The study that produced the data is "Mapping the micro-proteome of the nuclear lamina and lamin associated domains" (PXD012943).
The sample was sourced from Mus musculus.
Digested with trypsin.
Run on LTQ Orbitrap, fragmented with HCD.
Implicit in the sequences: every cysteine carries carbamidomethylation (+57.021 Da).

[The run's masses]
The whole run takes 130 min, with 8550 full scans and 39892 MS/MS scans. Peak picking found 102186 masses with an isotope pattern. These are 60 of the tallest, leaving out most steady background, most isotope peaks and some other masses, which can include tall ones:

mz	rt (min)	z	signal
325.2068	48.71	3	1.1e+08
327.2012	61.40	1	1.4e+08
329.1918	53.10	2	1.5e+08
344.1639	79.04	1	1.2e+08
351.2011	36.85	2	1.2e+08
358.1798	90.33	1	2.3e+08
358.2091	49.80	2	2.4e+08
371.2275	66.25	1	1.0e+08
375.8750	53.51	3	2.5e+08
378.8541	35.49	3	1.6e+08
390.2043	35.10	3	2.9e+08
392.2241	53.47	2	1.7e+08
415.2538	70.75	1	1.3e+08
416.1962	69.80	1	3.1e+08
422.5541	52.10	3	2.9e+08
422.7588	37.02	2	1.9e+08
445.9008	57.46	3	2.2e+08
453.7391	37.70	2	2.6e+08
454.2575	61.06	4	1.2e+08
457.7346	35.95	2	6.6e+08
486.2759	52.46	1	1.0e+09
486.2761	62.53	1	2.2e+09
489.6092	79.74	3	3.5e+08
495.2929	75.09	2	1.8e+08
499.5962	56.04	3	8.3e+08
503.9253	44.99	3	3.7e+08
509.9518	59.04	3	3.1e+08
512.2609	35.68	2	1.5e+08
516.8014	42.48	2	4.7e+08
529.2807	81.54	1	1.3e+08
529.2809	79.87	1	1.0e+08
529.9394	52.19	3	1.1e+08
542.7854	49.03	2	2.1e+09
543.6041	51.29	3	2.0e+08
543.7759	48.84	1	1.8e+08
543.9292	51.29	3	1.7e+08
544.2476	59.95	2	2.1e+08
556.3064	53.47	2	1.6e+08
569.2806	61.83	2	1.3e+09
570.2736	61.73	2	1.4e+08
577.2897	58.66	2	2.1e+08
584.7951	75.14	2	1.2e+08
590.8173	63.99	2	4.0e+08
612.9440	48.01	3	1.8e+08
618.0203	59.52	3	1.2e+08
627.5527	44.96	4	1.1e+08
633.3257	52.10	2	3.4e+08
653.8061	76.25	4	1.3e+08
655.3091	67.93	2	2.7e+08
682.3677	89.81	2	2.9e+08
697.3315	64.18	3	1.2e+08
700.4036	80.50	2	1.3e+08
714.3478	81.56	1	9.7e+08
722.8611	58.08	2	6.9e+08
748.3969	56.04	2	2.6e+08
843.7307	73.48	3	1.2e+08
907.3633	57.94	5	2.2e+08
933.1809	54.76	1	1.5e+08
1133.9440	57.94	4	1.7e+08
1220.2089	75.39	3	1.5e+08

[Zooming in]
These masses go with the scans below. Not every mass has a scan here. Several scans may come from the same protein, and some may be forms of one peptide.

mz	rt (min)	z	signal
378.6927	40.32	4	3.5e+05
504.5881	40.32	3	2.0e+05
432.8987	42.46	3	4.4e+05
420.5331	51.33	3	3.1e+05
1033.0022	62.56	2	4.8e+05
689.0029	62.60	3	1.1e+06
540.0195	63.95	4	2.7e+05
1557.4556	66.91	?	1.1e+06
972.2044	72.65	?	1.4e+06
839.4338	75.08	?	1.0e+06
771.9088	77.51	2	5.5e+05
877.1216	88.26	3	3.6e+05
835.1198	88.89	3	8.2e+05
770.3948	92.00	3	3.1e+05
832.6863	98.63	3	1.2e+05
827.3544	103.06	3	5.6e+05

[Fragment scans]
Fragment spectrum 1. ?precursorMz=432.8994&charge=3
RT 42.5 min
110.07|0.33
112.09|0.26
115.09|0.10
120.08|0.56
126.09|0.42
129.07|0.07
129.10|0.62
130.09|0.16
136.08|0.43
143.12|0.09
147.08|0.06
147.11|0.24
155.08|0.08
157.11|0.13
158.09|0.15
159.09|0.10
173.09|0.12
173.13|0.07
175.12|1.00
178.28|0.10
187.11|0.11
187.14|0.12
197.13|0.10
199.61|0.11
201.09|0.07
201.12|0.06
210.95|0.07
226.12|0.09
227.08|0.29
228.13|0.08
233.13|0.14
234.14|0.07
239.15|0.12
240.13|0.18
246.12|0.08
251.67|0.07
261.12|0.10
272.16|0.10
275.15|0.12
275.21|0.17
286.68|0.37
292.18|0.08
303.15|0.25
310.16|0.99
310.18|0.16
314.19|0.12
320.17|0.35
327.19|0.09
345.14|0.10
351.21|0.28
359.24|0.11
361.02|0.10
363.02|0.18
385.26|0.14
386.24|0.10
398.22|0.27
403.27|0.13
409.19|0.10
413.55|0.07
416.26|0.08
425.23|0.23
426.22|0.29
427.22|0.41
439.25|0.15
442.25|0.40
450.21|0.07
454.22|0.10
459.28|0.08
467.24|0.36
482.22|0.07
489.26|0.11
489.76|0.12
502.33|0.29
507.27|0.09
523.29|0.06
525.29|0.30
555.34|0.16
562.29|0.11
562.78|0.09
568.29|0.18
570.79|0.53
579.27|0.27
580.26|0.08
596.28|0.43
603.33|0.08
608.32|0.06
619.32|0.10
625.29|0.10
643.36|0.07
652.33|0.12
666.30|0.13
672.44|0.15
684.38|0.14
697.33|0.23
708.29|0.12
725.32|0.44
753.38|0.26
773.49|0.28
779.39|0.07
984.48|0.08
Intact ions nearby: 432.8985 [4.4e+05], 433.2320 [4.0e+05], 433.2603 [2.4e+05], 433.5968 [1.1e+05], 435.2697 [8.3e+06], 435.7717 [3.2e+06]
Peptide: RYFEEIQRR
Conf.: confident, 99%
From: Nuclear receptor coactivator 5 (Ncoa5, Q91W39)
Assigned peaks:
ion	m/z
immonium R-NH3	112.09
immonium F	120.08
immonium Y	136.08
y1-H2O	157.11
y1-NH3	158.09
y1	175.12
y4++	286.68
a2	292.18
b2-NH3	303.15
y2-NH3	314.19
b2	320.17
y5++	351.21
parent-NH3+++	427.22
a3	439.25
y3-NH3	442.25
b3-NH3	450.21
y3	459.28
b3	467.24
y7++	489.26
y7++ isotope	489.76
y4-NH3	555.34
a4	568.29
y8++	570.79
b4	596.28
y5-NH3	684.38
a5	697.33
b5-NH3	708.29
b5	725.32

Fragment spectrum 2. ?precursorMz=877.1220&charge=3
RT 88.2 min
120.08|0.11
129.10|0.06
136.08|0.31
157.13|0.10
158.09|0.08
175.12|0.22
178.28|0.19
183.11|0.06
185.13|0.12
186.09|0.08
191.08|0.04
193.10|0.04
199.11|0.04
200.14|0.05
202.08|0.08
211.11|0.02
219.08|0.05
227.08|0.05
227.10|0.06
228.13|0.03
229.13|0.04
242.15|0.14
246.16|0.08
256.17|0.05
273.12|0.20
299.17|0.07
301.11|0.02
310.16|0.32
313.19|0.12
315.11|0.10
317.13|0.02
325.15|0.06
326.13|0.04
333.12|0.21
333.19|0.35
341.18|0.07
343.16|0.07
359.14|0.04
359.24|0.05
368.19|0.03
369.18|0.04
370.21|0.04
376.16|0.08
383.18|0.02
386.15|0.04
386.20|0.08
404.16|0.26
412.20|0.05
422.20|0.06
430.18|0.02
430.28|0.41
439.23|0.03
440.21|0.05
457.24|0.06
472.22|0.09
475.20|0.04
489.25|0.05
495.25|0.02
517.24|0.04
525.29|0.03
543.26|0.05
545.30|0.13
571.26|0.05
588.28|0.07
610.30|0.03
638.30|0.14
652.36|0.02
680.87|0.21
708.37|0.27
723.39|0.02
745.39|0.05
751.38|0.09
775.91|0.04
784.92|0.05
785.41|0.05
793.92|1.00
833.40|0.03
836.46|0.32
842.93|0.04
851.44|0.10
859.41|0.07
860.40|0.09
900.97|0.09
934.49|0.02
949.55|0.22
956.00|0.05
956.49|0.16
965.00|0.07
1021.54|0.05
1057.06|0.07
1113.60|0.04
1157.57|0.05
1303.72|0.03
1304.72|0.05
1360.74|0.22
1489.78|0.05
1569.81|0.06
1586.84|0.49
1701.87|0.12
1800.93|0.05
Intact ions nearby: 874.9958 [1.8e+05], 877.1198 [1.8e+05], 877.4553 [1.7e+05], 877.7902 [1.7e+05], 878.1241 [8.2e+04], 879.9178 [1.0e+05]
Peptide: MSNALAIQVDPEGK(bio)IKYDAIAR
Conf.: fairly confident, 90%
From: SNW domain-containing protein 1 (Snw1, Q9CSN1)
Assigned peaks:
ion	m/z
immonium Y	136.08
internal AL-CO	157.13
y1-NH3	158.09
y1	175.12
internal AL	185.13
internal NA	186.09
a2	191.08
internal PE-CO	199.11
internal QV-CO	200.14
internal SN	202.08
b2	219.08
internal PE	227.10
internal QV	228.13
y2-NH3	229.13
internal IQ	242.15
y2	246.16
internal ALA	256.17
internal SNA	273.12
internal NAL	299.17
internal AIQ	313.19
b3-H2O	315.11
b3	333.12
internal QVD	343.16
y3	359.24
internal NALA	370.21
a4	376.16
b4-H2O	386.15
internal SNAL	386.20
b4	404.16
internal GK(bio)	412.20
y4	430.28
internal QVDP	440.21
a5	489.25
b5	517.24
internal GK(bio)I	525.29
y5	545.30
b6-NH3	571.26
b6	588.28
internal PEGK(bio)	638.30
y9++	652.36
y10++	680.87
y6	708.37
y11++	745.39
internal PEGK(bio)I	751.38
y12-H2O++	784.92
y12-NH3++	785.41
y12++	793.92
y7	836.46
y13-NH3++	842.93
y13++	851.44
y14++	900.97
y8	949.55
y15-H2O++	956.00
y15-NH3++	956.49
y15++	965.00
y16++	1021.54
y17++	1057.06
y18++	1113.60
y9	1303.72
y9 isotope	1304.72
y10	1360.74
y11	1489.78
y12-NH3	1569.81
y12	1586.84
y13	1701.87
y14	1800.93

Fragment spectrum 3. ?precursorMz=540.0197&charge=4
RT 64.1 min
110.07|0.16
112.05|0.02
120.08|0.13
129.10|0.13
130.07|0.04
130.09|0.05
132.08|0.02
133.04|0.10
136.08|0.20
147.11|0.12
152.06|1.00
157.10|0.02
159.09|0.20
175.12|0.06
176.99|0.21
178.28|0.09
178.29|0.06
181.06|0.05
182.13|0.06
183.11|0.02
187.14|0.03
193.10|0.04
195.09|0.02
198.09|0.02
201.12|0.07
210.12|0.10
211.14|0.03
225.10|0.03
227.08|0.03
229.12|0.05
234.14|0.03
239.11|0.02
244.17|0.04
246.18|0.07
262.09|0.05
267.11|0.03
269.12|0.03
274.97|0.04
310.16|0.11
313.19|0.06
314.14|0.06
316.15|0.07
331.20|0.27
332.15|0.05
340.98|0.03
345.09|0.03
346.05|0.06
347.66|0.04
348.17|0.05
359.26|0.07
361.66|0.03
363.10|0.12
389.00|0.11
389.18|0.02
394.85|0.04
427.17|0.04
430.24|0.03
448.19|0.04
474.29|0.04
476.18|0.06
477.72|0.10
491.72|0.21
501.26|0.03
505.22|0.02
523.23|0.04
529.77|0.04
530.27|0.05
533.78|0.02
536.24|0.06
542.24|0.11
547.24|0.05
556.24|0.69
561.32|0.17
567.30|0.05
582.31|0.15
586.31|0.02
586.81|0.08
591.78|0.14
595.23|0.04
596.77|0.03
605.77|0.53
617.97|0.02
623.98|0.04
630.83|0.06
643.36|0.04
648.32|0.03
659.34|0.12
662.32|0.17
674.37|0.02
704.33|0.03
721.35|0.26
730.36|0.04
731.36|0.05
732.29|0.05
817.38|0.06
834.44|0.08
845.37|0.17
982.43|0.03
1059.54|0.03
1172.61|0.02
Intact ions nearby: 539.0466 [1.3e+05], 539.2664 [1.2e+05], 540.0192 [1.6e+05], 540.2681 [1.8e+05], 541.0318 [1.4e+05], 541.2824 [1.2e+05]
Peptide: CYRDHLHEVLLCSDLVK
Conf.: confident, 99%
From: MICOS complex subunit Mic25 (Chchd6, Q91VN4)
Assigned peaks:
ion	m/z
immonium H	110.07
y1-H2O	129.10
y1-NH3	130.09
a1	133.04
immonium Y	136.08
y1	147.11
y2	246.18
internal SDL	316.15
internal CSD-H2O	345.09
y3	359.26
internal CSD	363.10
y4	474.29
internal LCSD	476.18
b7++	491.72
b8-H2O++	547.24
b8++	556.24
y5	561.32
b4	595.23
b9-H2O++	596.77
b9++	605.77
b10++	662.32
y6-NH3	704.33
y6	721.35
b5	732.29
a6	817.38
y7	834.44
b6	845.37
b7	982.43

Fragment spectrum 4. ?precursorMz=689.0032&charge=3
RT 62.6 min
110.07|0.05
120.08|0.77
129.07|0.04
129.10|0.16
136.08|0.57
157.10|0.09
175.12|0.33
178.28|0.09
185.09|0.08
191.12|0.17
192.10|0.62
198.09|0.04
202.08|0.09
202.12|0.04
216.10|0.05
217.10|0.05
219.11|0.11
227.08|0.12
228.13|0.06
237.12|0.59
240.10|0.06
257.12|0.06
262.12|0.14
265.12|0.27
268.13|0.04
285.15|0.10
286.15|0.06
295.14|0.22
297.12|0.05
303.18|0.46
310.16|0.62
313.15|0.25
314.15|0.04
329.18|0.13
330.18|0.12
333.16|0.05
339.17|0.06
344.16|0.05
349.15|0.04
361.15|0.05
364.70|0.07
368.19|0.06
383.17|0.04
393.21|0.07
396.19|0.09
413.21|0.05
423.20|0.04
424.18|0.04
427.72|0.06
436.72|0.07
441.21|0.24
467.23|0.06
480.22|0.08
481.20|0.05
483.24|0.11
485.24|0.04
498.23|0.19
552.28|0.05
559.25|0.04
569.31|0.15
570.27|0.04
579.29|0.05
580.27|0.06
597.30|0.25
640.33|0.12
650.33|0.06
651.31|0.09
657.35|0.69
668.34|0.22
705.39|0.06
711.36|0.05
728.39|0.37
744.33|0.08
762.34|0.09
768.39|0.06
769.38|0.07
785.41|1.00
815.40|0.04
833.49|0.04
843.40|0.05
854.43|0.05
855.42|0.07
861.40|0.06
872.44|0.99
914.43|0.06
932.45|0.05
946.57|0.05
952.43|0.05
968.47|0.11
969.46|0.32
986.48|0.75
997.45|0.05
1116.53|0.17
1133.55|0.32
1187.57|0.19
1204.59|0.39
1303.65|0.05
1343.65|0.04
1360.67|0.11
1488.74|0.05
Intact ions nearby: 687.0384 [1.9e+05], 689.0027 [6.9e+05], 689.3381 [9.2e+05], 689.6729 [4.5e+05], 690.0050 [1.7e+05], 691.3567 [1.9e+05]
Peptide: YTPSQQGVAFNSGAK(bio)QR
Conf.: fairly confident, 90%
From: SNW domain-containing protein 1 (Snw1, Q9CSN1)
Assigned peaks:
ion	m/z
immonium F	120.08
internal GA	129.07
internal GV-CO	129.10
immonium Y	136.08
internal GV	157.10
y1	175.12
internal PS	185.09
internal AF-CO	191.12
internal SQ-H2O	198.09
internal NS	202.08
internal SQ	216.10
internal AF	219.11
internal GVA	228.13
a2	237.12
internal QQ	257.12
internal FN	262.12
b2	265.12
internal QGV	285.15
y2-NH3	286.15
internal PSQ-H2O	295.14
y2	303.18
internal PSQ	313.15
y3++	329.18
internal AFN	333.16
b3-H2O	344.16
internal FNS	349.15
y4++	364.70
y5++	393.21
internal QQGV	413.21
y6-H2O++	427.72
y6++	436.72
internal PSQQ	441.21
internal K(bio)Q	483.24
y7-NH3++	485.24
internal PSQQG	498.23
b5-H2O	559.25
internal SGAK(bio)	570.27
internal PSQQGV	597.30
y3-NH3	640.33
y3	657.35
y4-NH3	711.36
y4	728.39
b7-H2O	744.33
b7	762.34
y5-NH3	768.39
y5	785.41
b8-H2O	843.40
y6-H2O	854.43
y6-NH3	855.42
y6	872.44
b9-H2O	914.43
b9	932.45
y7-H2O	968.47
y7-NH3	969.46
y7	986.48
y8-NH3	1116.53
y8	1133.55
y9-NH3	1187.57
y9	1204.59
y10	1303.65
y11-NH3	1343.65
y11	1360.67
y12	1488.74

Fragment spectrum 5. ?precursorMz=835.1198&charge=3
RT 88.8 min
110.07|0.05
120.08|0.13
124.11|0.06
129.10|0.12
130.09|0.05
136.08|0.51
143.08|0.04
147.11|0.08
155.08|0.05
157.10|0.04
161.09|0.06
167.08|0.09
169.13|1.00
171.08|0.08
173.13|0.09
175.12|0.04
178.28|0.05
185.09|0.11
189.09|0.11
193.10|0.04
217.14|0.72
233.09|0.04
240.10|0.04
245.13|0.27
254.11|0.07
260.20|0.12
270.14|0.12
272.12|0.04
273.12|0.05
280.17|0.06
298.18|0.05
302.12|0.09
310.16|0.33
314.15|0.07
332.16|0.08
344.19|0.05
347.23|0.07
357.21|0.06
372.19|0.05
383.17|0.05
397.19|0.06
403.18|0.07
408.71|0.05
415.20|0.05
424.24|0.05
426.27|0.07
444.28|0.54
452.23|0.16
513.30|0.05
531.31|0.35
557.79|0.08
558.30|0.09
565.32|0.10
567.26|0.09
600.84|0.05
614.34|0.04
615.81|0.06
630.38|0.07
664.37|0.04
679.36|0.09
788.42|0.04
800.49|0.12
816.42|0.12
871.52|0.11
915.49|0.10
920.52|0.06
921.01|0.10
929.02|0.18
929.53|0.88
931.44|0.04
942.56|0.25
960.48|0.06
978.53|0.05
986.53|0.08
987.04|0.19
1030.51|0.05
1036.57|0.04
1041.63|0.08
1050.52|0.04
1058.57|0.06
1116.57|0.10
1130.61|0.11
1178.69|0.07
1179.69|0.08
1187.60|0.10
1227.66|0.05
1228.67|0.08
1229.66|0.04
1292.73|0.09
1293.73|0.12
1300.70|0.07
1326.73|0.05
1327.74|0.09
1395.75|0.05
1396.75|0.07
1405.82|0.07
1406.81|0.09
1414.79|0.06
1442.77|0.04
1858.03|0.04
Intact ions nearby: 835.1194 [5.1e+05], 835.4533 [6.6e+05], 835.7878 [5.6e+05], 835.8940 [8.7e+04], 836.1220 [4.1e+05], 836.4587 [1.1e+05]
Peptide: LMSTVDPK(bio)LNHVAAGLVSPSLK
Conf.: fairly confident, 90%
From: Serine and arginine-rich splicing factor 11 (Srsf11, E9Q6E5)
Assigned peaks:
ion	m/z
immonium H	110.07
y1-H2O	129.10
y1-NH3	130.09
y1	147.11
a2	217.14
b2	245.13
internal SPS-H2O	254.11
y2	260.20
internal SPS	272.12
internal PSL-H2O	280.17
internal PSL	298.18
b3-H2O	314.15
b3	332.16
y3	347.23
internal GLVS	357.21
internal STVD	403.18
b4-H2O	415.20
y4-H2O	426.27
y4	444.28
y5-H2O	513.30
y5	531.31
internal PK(bio)L	565.32
internal DPK(bio)	567.26
y6	630.38
internal PK(bio)LN	679.36
y8	800.49
internal PK(bio)LNH	816.42
y9	871.52
internal PK(bio)LNHV	915.49
y16-NH3++	920.52
y16-NH3++ isotope	921.01
y16++	929.02
y10	942.56
y17++	986.53
y11	1041.63
y12	1178.69
y12 isotope	1179.69
y13	1292.73
y13 isotope	1293.73
y14	1405.82
y14 isotope	1406.81

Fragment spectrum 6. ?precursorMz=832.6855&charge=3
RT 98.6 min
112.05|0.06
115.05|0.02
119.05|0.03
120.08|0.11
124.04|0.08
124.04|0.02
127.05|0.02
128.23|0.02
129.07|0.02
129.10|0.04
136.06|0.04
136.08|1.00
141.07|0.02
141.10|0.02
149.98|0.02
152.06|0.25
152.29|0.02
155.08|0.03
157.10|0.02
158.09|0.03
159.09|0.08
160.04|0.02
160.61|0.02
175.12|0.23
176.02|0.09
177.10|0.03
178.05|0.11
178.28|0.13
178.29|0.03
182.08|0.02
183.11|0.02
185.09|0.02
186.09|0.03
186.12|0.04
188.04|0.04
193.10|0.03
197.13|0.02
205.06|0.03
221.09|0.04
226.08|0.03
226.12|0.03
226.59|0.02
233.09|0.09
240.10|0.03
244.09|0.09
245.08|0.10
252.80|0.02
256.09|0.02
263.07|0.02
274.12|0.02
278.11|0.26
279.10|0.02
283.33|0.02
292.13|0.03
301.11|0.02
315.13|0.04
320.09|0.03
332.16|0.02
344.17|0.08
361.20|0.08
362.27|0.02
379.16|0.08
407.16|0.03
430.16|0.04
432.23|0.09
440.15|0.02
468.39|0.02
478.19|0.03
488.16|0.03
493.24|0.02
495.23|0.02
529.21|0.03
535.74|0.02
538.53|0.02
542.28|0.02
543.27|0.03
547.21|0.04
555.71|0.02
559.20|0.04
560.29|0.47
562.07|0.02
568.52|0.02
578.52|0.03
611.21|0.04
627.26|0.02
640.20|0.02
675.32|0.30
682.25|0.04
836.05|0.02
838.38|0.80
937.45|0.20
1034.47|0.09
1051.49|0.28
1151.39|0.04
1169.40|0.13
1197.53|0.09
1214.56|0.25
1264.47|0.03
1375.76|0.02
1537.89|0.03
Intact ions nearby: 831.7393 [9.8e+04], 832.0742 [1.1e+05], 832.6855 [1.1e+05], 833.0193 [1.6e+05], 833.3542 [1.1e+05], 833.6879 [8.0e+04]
Peptide: GM(ox)DSGFAGGEDEIYNVYDQAWR
Conf.: confident, 99%
From: SNW domain-containing protein 1 (Snw1, Q9CSN1)
Assigned peaks:
ion	m/z
internal GG	115.05
immonium F	120.08
internal AG	129.07
immonium Y	136.08
b2-CH4SO	141.07
y1-NH3	158.09
immonium W	159.09
y1	175.12
internal AGG	186.09
b2	205.06
internal DQ	244.09
internal ED	245.08
b3-CH4SO	256.09
internal M(ox)D	263.07
internal SGF-H2O	274.12
internal YN	278.11
internal YD	279.10
internal SGF	292.13
internal DQA	315.13
b3	320.09
y2-NH3	344.17
y2	361.20
internal YDQ	407.16
y3	432.23
internal YDQA	478.19
y4-H2O	542.28
y4-NH3	543.27
b6-CH4SO	547.21
y4	560.29
b6	611.21
y5	675.32
b7	682.25
y6	838.38
y7	937.45
y8-NH3	1034.47
y8	1051.49
b12-H2O	1151.39
b12	1169.40
y9-NH3	1197.53
y9	1214.56
b13-H2O	1264.47

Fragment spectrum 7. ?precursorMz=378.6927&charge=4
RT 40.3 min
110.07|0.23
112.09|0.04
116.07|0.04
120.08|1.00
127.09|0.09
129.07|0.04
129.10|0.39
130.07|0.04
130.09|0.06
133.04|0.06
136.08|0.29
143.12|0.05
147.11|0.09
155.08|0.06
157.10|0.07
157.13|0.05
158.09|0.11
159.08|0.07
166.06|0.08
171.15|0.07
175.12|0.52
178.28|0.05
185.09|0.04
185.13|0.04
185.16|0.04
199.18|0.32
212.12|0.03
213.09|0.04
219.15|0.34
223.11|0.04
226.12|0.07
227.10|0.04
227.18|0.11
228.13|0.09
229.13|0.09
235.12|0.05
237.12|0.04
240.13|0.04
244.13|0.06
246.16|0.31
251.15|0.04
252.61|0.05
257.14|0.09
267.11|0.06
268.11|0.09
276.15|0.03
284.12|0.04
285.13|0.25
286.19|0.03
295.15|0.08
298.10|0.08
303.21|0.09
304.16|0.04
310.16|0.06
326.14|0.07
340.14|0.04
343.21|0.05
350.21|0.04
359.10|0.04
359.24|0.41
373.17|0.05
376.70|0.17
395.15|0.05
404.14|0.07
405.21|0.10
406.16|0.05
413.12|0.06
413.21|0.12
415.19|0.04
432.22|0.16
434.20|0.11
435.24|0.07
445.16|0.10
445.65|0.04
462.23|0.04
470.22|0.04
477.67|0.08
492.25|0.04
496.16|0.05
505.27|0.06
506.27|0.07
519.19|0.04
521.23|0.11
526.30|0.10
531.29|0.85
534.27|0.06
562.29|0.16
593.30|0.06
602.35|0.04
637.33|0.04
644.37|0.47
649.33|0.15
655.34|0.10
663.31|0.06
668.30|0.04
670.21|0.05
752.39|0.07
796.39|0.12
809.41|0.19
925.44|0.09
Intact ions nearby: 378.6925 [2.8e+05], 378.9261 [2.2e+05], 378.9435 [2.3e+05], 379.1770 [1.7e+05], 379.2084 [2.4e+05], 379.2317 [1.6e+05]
Peptide: FVPDKEFSGSDRK
Conf.: confident, 99%
From: SNW domain-containing protein 1 (Snw1, Q9CSN1)
Assigned peaks:
ion	m/z
immonium R-NH3	112.09
immonium F	120.08
y1-H2O	129.10
y1-NH3	130.09
y1	147.11
a2	219.15
y2-NH3	286.19
y2	303.21
internal DKE	373.17
internal KEF	405.21
b7++	432.22
internal PDKE	470.22
internal KEFS	492.25
y4	505.27
y5	562.29
y6	649.33
y7	796.39
y8	925.44

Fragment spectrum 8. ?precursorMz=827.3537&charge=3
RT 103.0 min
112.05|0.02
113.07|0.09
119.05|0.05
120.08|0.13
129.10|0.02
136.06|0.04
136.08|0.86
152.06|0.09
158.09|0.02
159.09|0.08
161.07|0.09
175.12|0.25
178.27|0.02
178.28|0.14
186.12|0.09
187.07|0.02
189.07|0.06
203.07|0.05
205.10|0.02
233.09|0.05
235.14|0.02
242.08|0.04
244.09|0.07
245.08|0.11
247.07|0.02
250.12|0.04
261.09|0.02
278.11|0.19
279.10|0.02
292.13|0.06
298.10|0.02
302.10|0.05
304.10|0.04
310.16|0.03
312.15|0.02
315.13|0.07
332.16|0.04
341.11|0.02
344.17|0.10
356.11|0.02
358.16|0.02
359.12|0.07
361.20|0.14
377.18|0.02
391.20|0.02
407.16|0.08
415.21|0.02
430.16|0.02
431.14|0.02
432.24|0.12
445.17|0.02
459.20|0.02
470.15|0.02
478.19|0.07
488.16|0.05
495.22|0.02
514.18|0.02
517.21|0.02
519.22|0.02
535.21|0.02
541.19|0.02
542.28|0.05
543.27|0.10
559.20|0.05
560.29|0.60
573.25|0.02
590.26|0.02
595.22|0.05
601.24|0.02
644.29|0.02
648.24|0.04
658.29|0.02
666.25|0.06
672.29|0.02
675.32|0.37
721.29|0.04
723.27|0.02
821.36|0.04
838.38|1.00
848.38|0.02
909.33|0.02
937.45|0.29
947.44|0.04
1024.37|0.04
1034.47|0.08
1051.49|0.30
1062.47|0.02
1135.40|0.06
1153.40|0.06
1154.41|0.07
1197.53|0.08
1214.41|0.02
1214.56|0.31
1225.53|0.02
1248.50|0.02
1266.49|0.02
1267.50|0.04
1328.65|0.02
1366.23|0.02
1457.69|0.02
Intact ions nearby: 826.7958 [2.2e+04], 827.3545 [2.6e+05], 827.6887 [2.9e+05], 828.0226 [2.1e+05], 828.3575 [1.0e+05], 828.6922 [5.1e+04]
Compared with scan 6, this peptide measures about 16.00 Da lighter. Recurring here: that scan's y2, y3, y4, y5, y6, y7, y8 and y9. Shifted by that mass: scan 6's b2 to 189.07, b3 to 304.10, b6 to 595.22, b7 to 666.25, b12 to 1153.40.
Peptide: GMDSGFAGGEDEIYNVYDQAWR
Conf.: confident, 99%
From: SNW domain-containing protein 1 (Snw1, Q9CSN1)
Assigned peaks:
ion	m/z
immonium F	120.08
immonium Y	136.08
y1-NH3	158.09
immonium W	159.09
a2	161.07
y1	175.12
internal GE	187.07
b2	189.07
internal DS	203.07
internal GF	205.10
internal DQ	244.09
internal ED	245.08
internal MD	247.07
internal YN-CO	250.12
internal YN	278.11
internal YD	279.10
internal SGF	292.13
internal GED	302.10
b3	304.10
internal DQA	315.13
y2-NH3	344.17
internal DEI	358.16
internal GGED	359.12
y2	361.20
internal YNV	377.18
internal IYN	391.20
internal YDQ	407.16
y3-NH3	415.21
internal GEDE	431.14
y3	432.24
internal YDQA	478.19
y4-H2O	542.28
y4-NH3	543.27
y4	560.29
b6	595.22
b7-H2O	648.24
y5-NH3	658.29
b7	666.25
y5	675.32
b8	723.27
y6	838.38
b10	909.33
y7	937.45
b11	1024.37
y8-NH3	1034.47
y8	1051.49
b12-H2O	1135.40
b12	1153.40
b12 isotope	1154.41
y9-NH3	1197.53
y9	1214.56
b13	1266.49

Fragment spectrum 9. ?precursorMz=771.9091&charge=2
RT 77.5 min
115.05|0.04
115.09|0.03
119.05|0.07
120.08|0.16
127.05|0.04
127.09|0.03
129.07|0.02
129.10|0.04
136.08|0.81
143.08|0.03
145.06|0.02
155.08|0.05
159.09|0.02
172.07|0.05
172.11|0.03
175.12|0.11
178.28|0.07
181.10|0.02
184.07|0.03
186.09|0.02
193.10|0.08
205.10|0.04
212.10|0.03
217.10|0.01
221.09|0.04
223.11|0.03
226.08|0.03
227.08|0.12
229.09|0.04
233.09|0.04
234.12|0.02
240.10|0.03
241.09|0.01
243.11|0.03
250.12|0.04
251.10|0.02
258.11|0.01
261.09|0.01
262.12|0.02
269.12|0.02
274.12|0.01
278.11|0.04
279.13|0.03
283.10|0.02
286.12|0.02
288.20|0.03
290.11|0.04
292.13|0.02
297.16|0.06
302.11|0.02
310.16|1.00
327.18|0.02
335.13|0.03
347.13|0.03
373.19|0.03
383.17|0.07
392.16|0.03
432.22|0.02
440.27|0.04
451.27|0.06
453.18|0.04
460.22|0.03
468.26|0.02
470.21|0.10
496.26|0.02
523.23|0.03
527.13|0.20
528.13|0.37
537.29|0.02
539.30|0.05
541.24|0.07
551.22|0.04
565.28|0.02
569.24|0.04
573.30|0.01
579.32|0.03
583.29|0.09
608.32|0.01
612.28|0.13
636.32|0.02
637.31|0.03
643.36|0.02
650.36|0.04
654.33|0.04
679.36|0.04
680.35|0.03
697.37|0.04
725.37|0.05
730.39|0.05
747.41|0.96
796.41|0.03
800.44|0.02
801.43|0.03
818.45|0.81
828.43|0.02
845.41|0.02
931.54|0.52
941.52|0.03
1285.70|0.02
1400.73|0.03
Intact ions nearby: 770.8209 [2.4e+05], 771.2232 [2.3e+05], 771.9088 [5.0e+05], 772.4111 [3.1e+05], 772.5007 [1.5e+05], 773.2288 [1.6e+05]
Peptide: AADK(bio)LAPAQYIR
Conf.: fairly confident, 90%
From: SNW domain-containing protein 1 (Snw1, Q9CSN1)
Assigned peaks:
ion	m/z
a2	115.09
immonium Y	136.08
b2	143.08
y1	175.12
b3-H2O	240.10
b3	258.11
y2	288.20
internal QY	292.13
internal PAQ	297.16
internal K(bio)L-CO	440.27
y3	451.27
internal PAQY	460.22
internal K(bio)L	468.26
internal DK(bio)	470.21
internal K(bio)LA	539.30
internal ADK(bio)	541.24
internal PAQYI	573.30
y4	579.32
internal DK(bio)L	583.29
b4	612.28
y9++	643.36
y5	650.36
internal ADK(bio)L	654.33
a5	697.37
b5	725.37
y6-NH3	730.39
y6	747.41
b6	796.41
y7-NH3	801.43
y7	818.45
y8	931.54
y9	1285.70
y10	1400.73

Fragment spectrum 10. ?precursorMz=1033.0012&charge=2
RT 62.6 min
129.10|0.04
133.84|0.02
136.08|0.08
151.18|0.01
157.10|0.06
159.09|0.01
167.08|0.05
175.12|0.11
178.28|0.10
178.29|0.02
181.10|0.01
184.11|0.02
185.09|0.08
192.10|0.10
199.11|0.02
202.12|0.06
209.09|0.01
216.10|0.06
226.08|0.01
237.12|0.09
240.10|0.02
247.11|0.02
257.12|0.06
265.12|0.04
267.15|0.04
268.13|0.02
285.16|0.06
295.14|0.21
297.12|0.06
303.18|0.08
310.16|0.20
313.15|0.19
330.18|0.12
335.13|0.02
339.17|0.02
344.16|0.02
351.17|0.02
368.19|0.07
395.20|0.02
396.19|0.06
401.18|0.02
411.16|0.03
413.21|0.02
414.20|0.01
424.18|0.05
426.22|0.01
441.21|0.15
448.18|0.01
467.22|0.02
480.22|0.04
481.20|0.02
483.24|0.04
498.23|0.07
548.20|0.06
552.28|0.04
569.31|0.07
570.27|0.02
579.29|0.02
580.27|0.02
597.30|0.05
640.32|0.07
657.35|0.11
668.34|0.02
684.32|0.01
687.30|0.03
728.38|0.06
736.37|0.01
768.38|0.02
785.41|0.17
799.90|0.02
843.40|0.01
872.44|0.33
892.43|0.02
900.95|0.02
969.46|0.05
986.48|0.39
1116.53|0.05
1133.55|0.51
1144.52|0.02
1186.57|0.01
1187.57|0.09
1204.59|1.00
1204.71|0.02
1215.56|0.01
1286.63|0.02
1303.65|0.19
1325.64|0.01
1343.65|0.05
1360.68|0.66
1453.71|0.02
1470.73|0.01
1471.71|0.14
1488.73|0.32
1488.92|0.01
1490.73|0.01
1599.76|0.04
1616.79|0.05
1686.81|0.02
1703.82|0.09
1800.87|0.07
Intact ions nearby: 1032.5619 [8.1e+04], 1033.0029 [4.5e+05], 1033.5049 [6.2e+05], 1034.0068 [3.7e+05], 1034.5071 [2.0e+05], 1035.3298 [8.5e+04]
Same neutral mass as scan 4, at another charge and at about the same time. The peaks in common include that scan's y5, y6, y7, y8, y9, y10, y11 and y12.
Peptide: YTPSQQGVAFNSGAK(bio)QR
Conf.: fairly confident, 90%
From: SNW domain-containing protein 1 (Snw1, Q9CSN1)
Assigned peaks:
ion	m/z
internal GV-CO	129.10
immonium Y	136.08
internal GV	157.10
internal PS-H2O	167.08
y1	175.12
internal TP-H2O	181.10
internal PS	185.09
internal TP	199.11
internal SQ	216.10
a2	237.12
b2-H2O	247.11
internal QQ	257.12
b2	265.12
internal QGV	285.16
internal PSQ-H2O	295.14
y2	303.18
internal PSQ	313.15
b3-H2O	344.16
internal SQQG	401.18
internal QQGV	413.21
internal TPSQ	414.20
internal AK(bio)	426.22
internal PSQQ	441.21
internal K(bio)Q	483.24
internal PSQQG	498.23
internal SGAK(bio)	570.27
internal PSQQGV	597.30
y3-NH3	640.32
y3	657.35
b6-H2O	687.30
y4	728.38
y5-NH3	768.38
y5	785.41
y13-H2O++	799.90
b8-H2O	843.40
y6	872.44
y15-NH3++	892.43
y15++	900.95
y7-NH3	969.46
y7	986.48
y8-NH3	1116.53
y8	1133.55
y9-H2O	1186.57
y9	1204.59
y10-NH3	1286.63
y10	1303.65
y11-NH3	1343.65
y11	1360.68
y12-H2O	1470.73
y12-NH3	1471.71
y12	1488.73
y13-NH3	1599.76
y13	1616.79
y14-NH3	1686.81
y14	1703.82
y15	1800.87

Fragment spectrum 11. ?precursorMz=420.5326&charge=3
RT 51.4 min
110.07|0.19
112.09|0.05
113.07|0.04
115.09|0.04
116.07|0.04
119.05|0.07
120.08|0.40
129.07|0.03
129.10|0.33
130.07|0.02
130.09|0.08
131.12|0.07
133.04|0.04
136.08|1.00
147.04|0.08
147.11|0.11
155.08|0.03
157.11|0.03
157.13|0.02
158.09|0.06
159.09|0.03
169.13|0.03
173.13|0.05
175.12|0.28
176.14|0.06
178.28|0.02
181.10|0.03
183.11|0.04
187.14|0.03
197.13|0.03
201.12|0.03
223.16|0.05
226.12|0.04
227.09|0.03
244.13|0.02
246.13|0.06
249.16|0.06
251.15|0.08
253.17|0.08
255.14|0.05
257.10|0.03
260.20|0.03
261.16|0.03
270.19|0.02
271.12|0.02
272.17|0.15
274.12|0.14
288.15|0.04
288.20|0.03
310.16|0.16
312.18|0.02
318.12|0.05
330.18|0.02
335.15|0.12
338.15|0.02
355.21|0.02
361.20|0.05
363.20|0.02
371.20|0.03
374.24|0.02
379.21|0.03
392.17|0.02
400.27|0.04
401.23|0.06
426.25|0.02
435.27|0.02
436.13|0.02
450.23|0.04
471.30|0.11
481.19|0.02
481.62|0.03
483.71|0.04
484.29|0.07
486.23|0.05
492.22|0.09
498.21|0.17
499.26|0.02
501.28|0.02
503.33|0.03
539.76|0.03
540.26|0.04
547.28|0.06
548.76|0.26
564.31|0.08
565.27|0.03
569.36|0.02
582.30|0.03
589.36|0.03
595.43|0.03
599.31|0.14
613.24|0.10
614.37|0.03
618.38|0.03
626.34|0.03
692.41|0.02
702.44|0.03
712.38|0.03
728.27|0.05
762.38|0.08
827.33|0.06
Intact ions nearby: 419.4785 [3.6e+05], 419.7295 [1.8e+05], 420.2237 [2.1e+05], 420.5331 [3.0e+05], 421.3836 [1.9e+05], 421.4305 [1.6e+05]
Peptide: YLRVDDYCR
Conf.: confident, 99%
From: Nuclear receptor coactivator 5 (Ncoa5, Q91W39)
Assigned peaks:
ion	m/z
immonium R-NH3	112.09
immonium C(cam)	133.04
immonium Y	136.08
y1-H2O	157.11
y1-NH3	158.09
y1	175.12
a2	249.16
y2-NH3	318.12
y2	335.15
internal RVD	371.20
y3-NH3	481.19
y7-NH3++	483.71
internal LRVD	484.29
internal RVDD	486.23
y7++	492.22
y3	498.21
y8-H2O++	539.76
y8-H2O++ isotope	540.26
y8++	548.76
y4	613.24
y5	728.27
b6	762.38
y6	827.33

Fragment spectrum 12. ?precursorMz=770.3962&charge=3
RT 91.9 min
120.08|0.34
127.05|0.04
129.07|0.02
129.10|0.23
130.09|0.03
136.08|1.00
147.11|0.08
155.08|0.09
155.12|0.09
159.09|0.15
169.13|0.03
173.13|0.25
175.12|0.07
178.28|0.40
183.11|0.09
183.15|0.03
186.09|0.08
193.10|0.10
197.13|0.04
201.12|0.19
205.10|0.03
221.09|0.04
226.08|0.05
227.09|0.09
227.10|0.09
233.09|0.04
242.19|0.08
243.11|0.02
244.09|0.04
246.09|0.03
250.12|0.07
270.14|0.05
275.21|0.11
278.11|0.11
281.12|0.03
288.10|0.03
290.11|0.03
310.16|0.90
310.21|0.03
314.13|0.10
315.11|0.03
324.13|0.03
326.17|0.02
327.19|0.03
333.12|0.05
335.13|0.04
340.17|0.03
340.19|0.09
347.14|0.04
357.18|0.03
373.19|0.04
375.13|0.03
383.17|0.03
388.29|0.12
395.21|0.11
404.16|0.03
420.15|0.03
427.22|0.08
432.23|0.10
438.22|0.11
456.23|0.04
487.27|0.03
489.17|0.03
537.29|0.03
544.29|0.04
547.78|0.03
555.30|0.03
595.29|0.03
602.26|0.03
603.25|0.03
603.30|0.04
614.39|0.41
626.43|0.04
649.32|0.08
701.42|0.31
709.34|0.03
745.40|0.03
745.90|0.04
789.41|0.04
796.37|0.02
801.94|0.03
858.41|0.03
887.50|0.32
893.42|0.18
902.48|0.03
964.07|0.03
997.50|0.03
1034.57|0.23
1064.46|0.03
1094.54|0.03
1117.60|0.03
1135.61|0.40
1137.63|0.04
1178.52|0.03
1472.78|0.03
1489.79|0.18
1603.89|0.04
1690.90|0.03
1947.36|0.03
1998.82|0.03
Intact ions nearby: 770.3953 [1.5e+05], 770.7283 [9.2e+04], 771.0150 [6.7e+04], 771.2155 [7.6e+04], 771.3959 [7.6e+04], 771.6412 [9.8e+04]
Peptide: LSSSMNSIK(bio)TFWSPELKK
Conf.: fairly confident, 90%
From: ELKS/Rab6-interacting/CAST family member 1 (Erc1, Q99MI1)
Assigned peaks:
ion	m/z
immonium F	120.08
y1-H2O	129.10
y1-NH3	130.09
y1	147.11
immonium W	159.09
a2	173.13
b2-H2O	183.11
b2	201.12
b3-H2O	270.14
y2	275.21
internal SPE	314.13
internal SMN-H2O	315.11
internal SMN	333.12
internal PEL	340.19
b4-H2O	357.18
y3	388.29
internal SSMN	420.15
internal SPEL	427.22
b6-H2O	602.26
y5	614.39
y6	701.42
y10++	745.40
y10++ isotope	745.90
b12-NH3++	796.37
y11++	801.94
y7	887.50
y13++	902.48
y8	1034.57
y9-H2O	1117.60
y9	1135.61
y10	1489.79

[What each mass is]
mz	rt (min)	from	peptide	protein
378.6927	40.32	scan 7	FVPDKEFSGSDRK	Snw1
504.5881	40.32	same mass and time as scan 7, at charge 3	FVPDKEFSGSDRK	Snw1
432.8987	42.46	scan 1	RYFEEIQRR	Ncoa5
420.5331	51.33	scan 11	YLRVDDYCR	Ncoa5
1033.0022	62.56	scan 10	YTPSQQGVAFNSGAK(bio)QR	Snw1
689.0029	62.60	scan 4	YTPSQQGVAFNSGAK(bio)QR	Snw1
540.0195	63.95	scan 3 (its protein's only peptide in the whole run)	CYRDHLHEVLLCSDLVK	Chchd6 (rests on one peptide)
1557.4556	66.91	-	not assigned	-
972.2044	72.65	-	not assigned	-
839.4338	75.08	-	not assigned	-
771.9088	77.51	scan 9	AADK(bio)LAPAQYIR	Snw1
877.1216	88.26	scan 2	MSNALAIQVDPEGK(bio)IKYDAIAR	Snw1
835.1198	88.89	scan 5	LMSTVDPK(bio)LNHVAAGLVSPSLK	Srsf11
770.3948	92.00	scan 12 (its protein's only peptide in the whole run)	LSSSMNSIK(bio)TFWSPELKK	Erc1 (rests on one peptide)
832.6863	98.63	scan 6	GM(ox)DSGFAGGEDEIYNVYDQAWR	Snw1
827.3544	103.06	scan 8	GMDSGFAGGEDEIYNVYDQAWR	Snw1

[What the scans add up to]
- Scans 1 and 11: 2 peptides of Nuclear receptor coactivator 5 (Ncoa5, Q91W39). These scans cover residues 130-138 and 183-191 of its 579 residues.
- Scans 2, 4, 6, 7, 8, 9 and 10: 5 peptides of SNW domain-containing protein 1 (Snw1, Q9CSN1). These scans cover residues 82-103, 167-195, 417-438 and 472-484 of its 536 residues.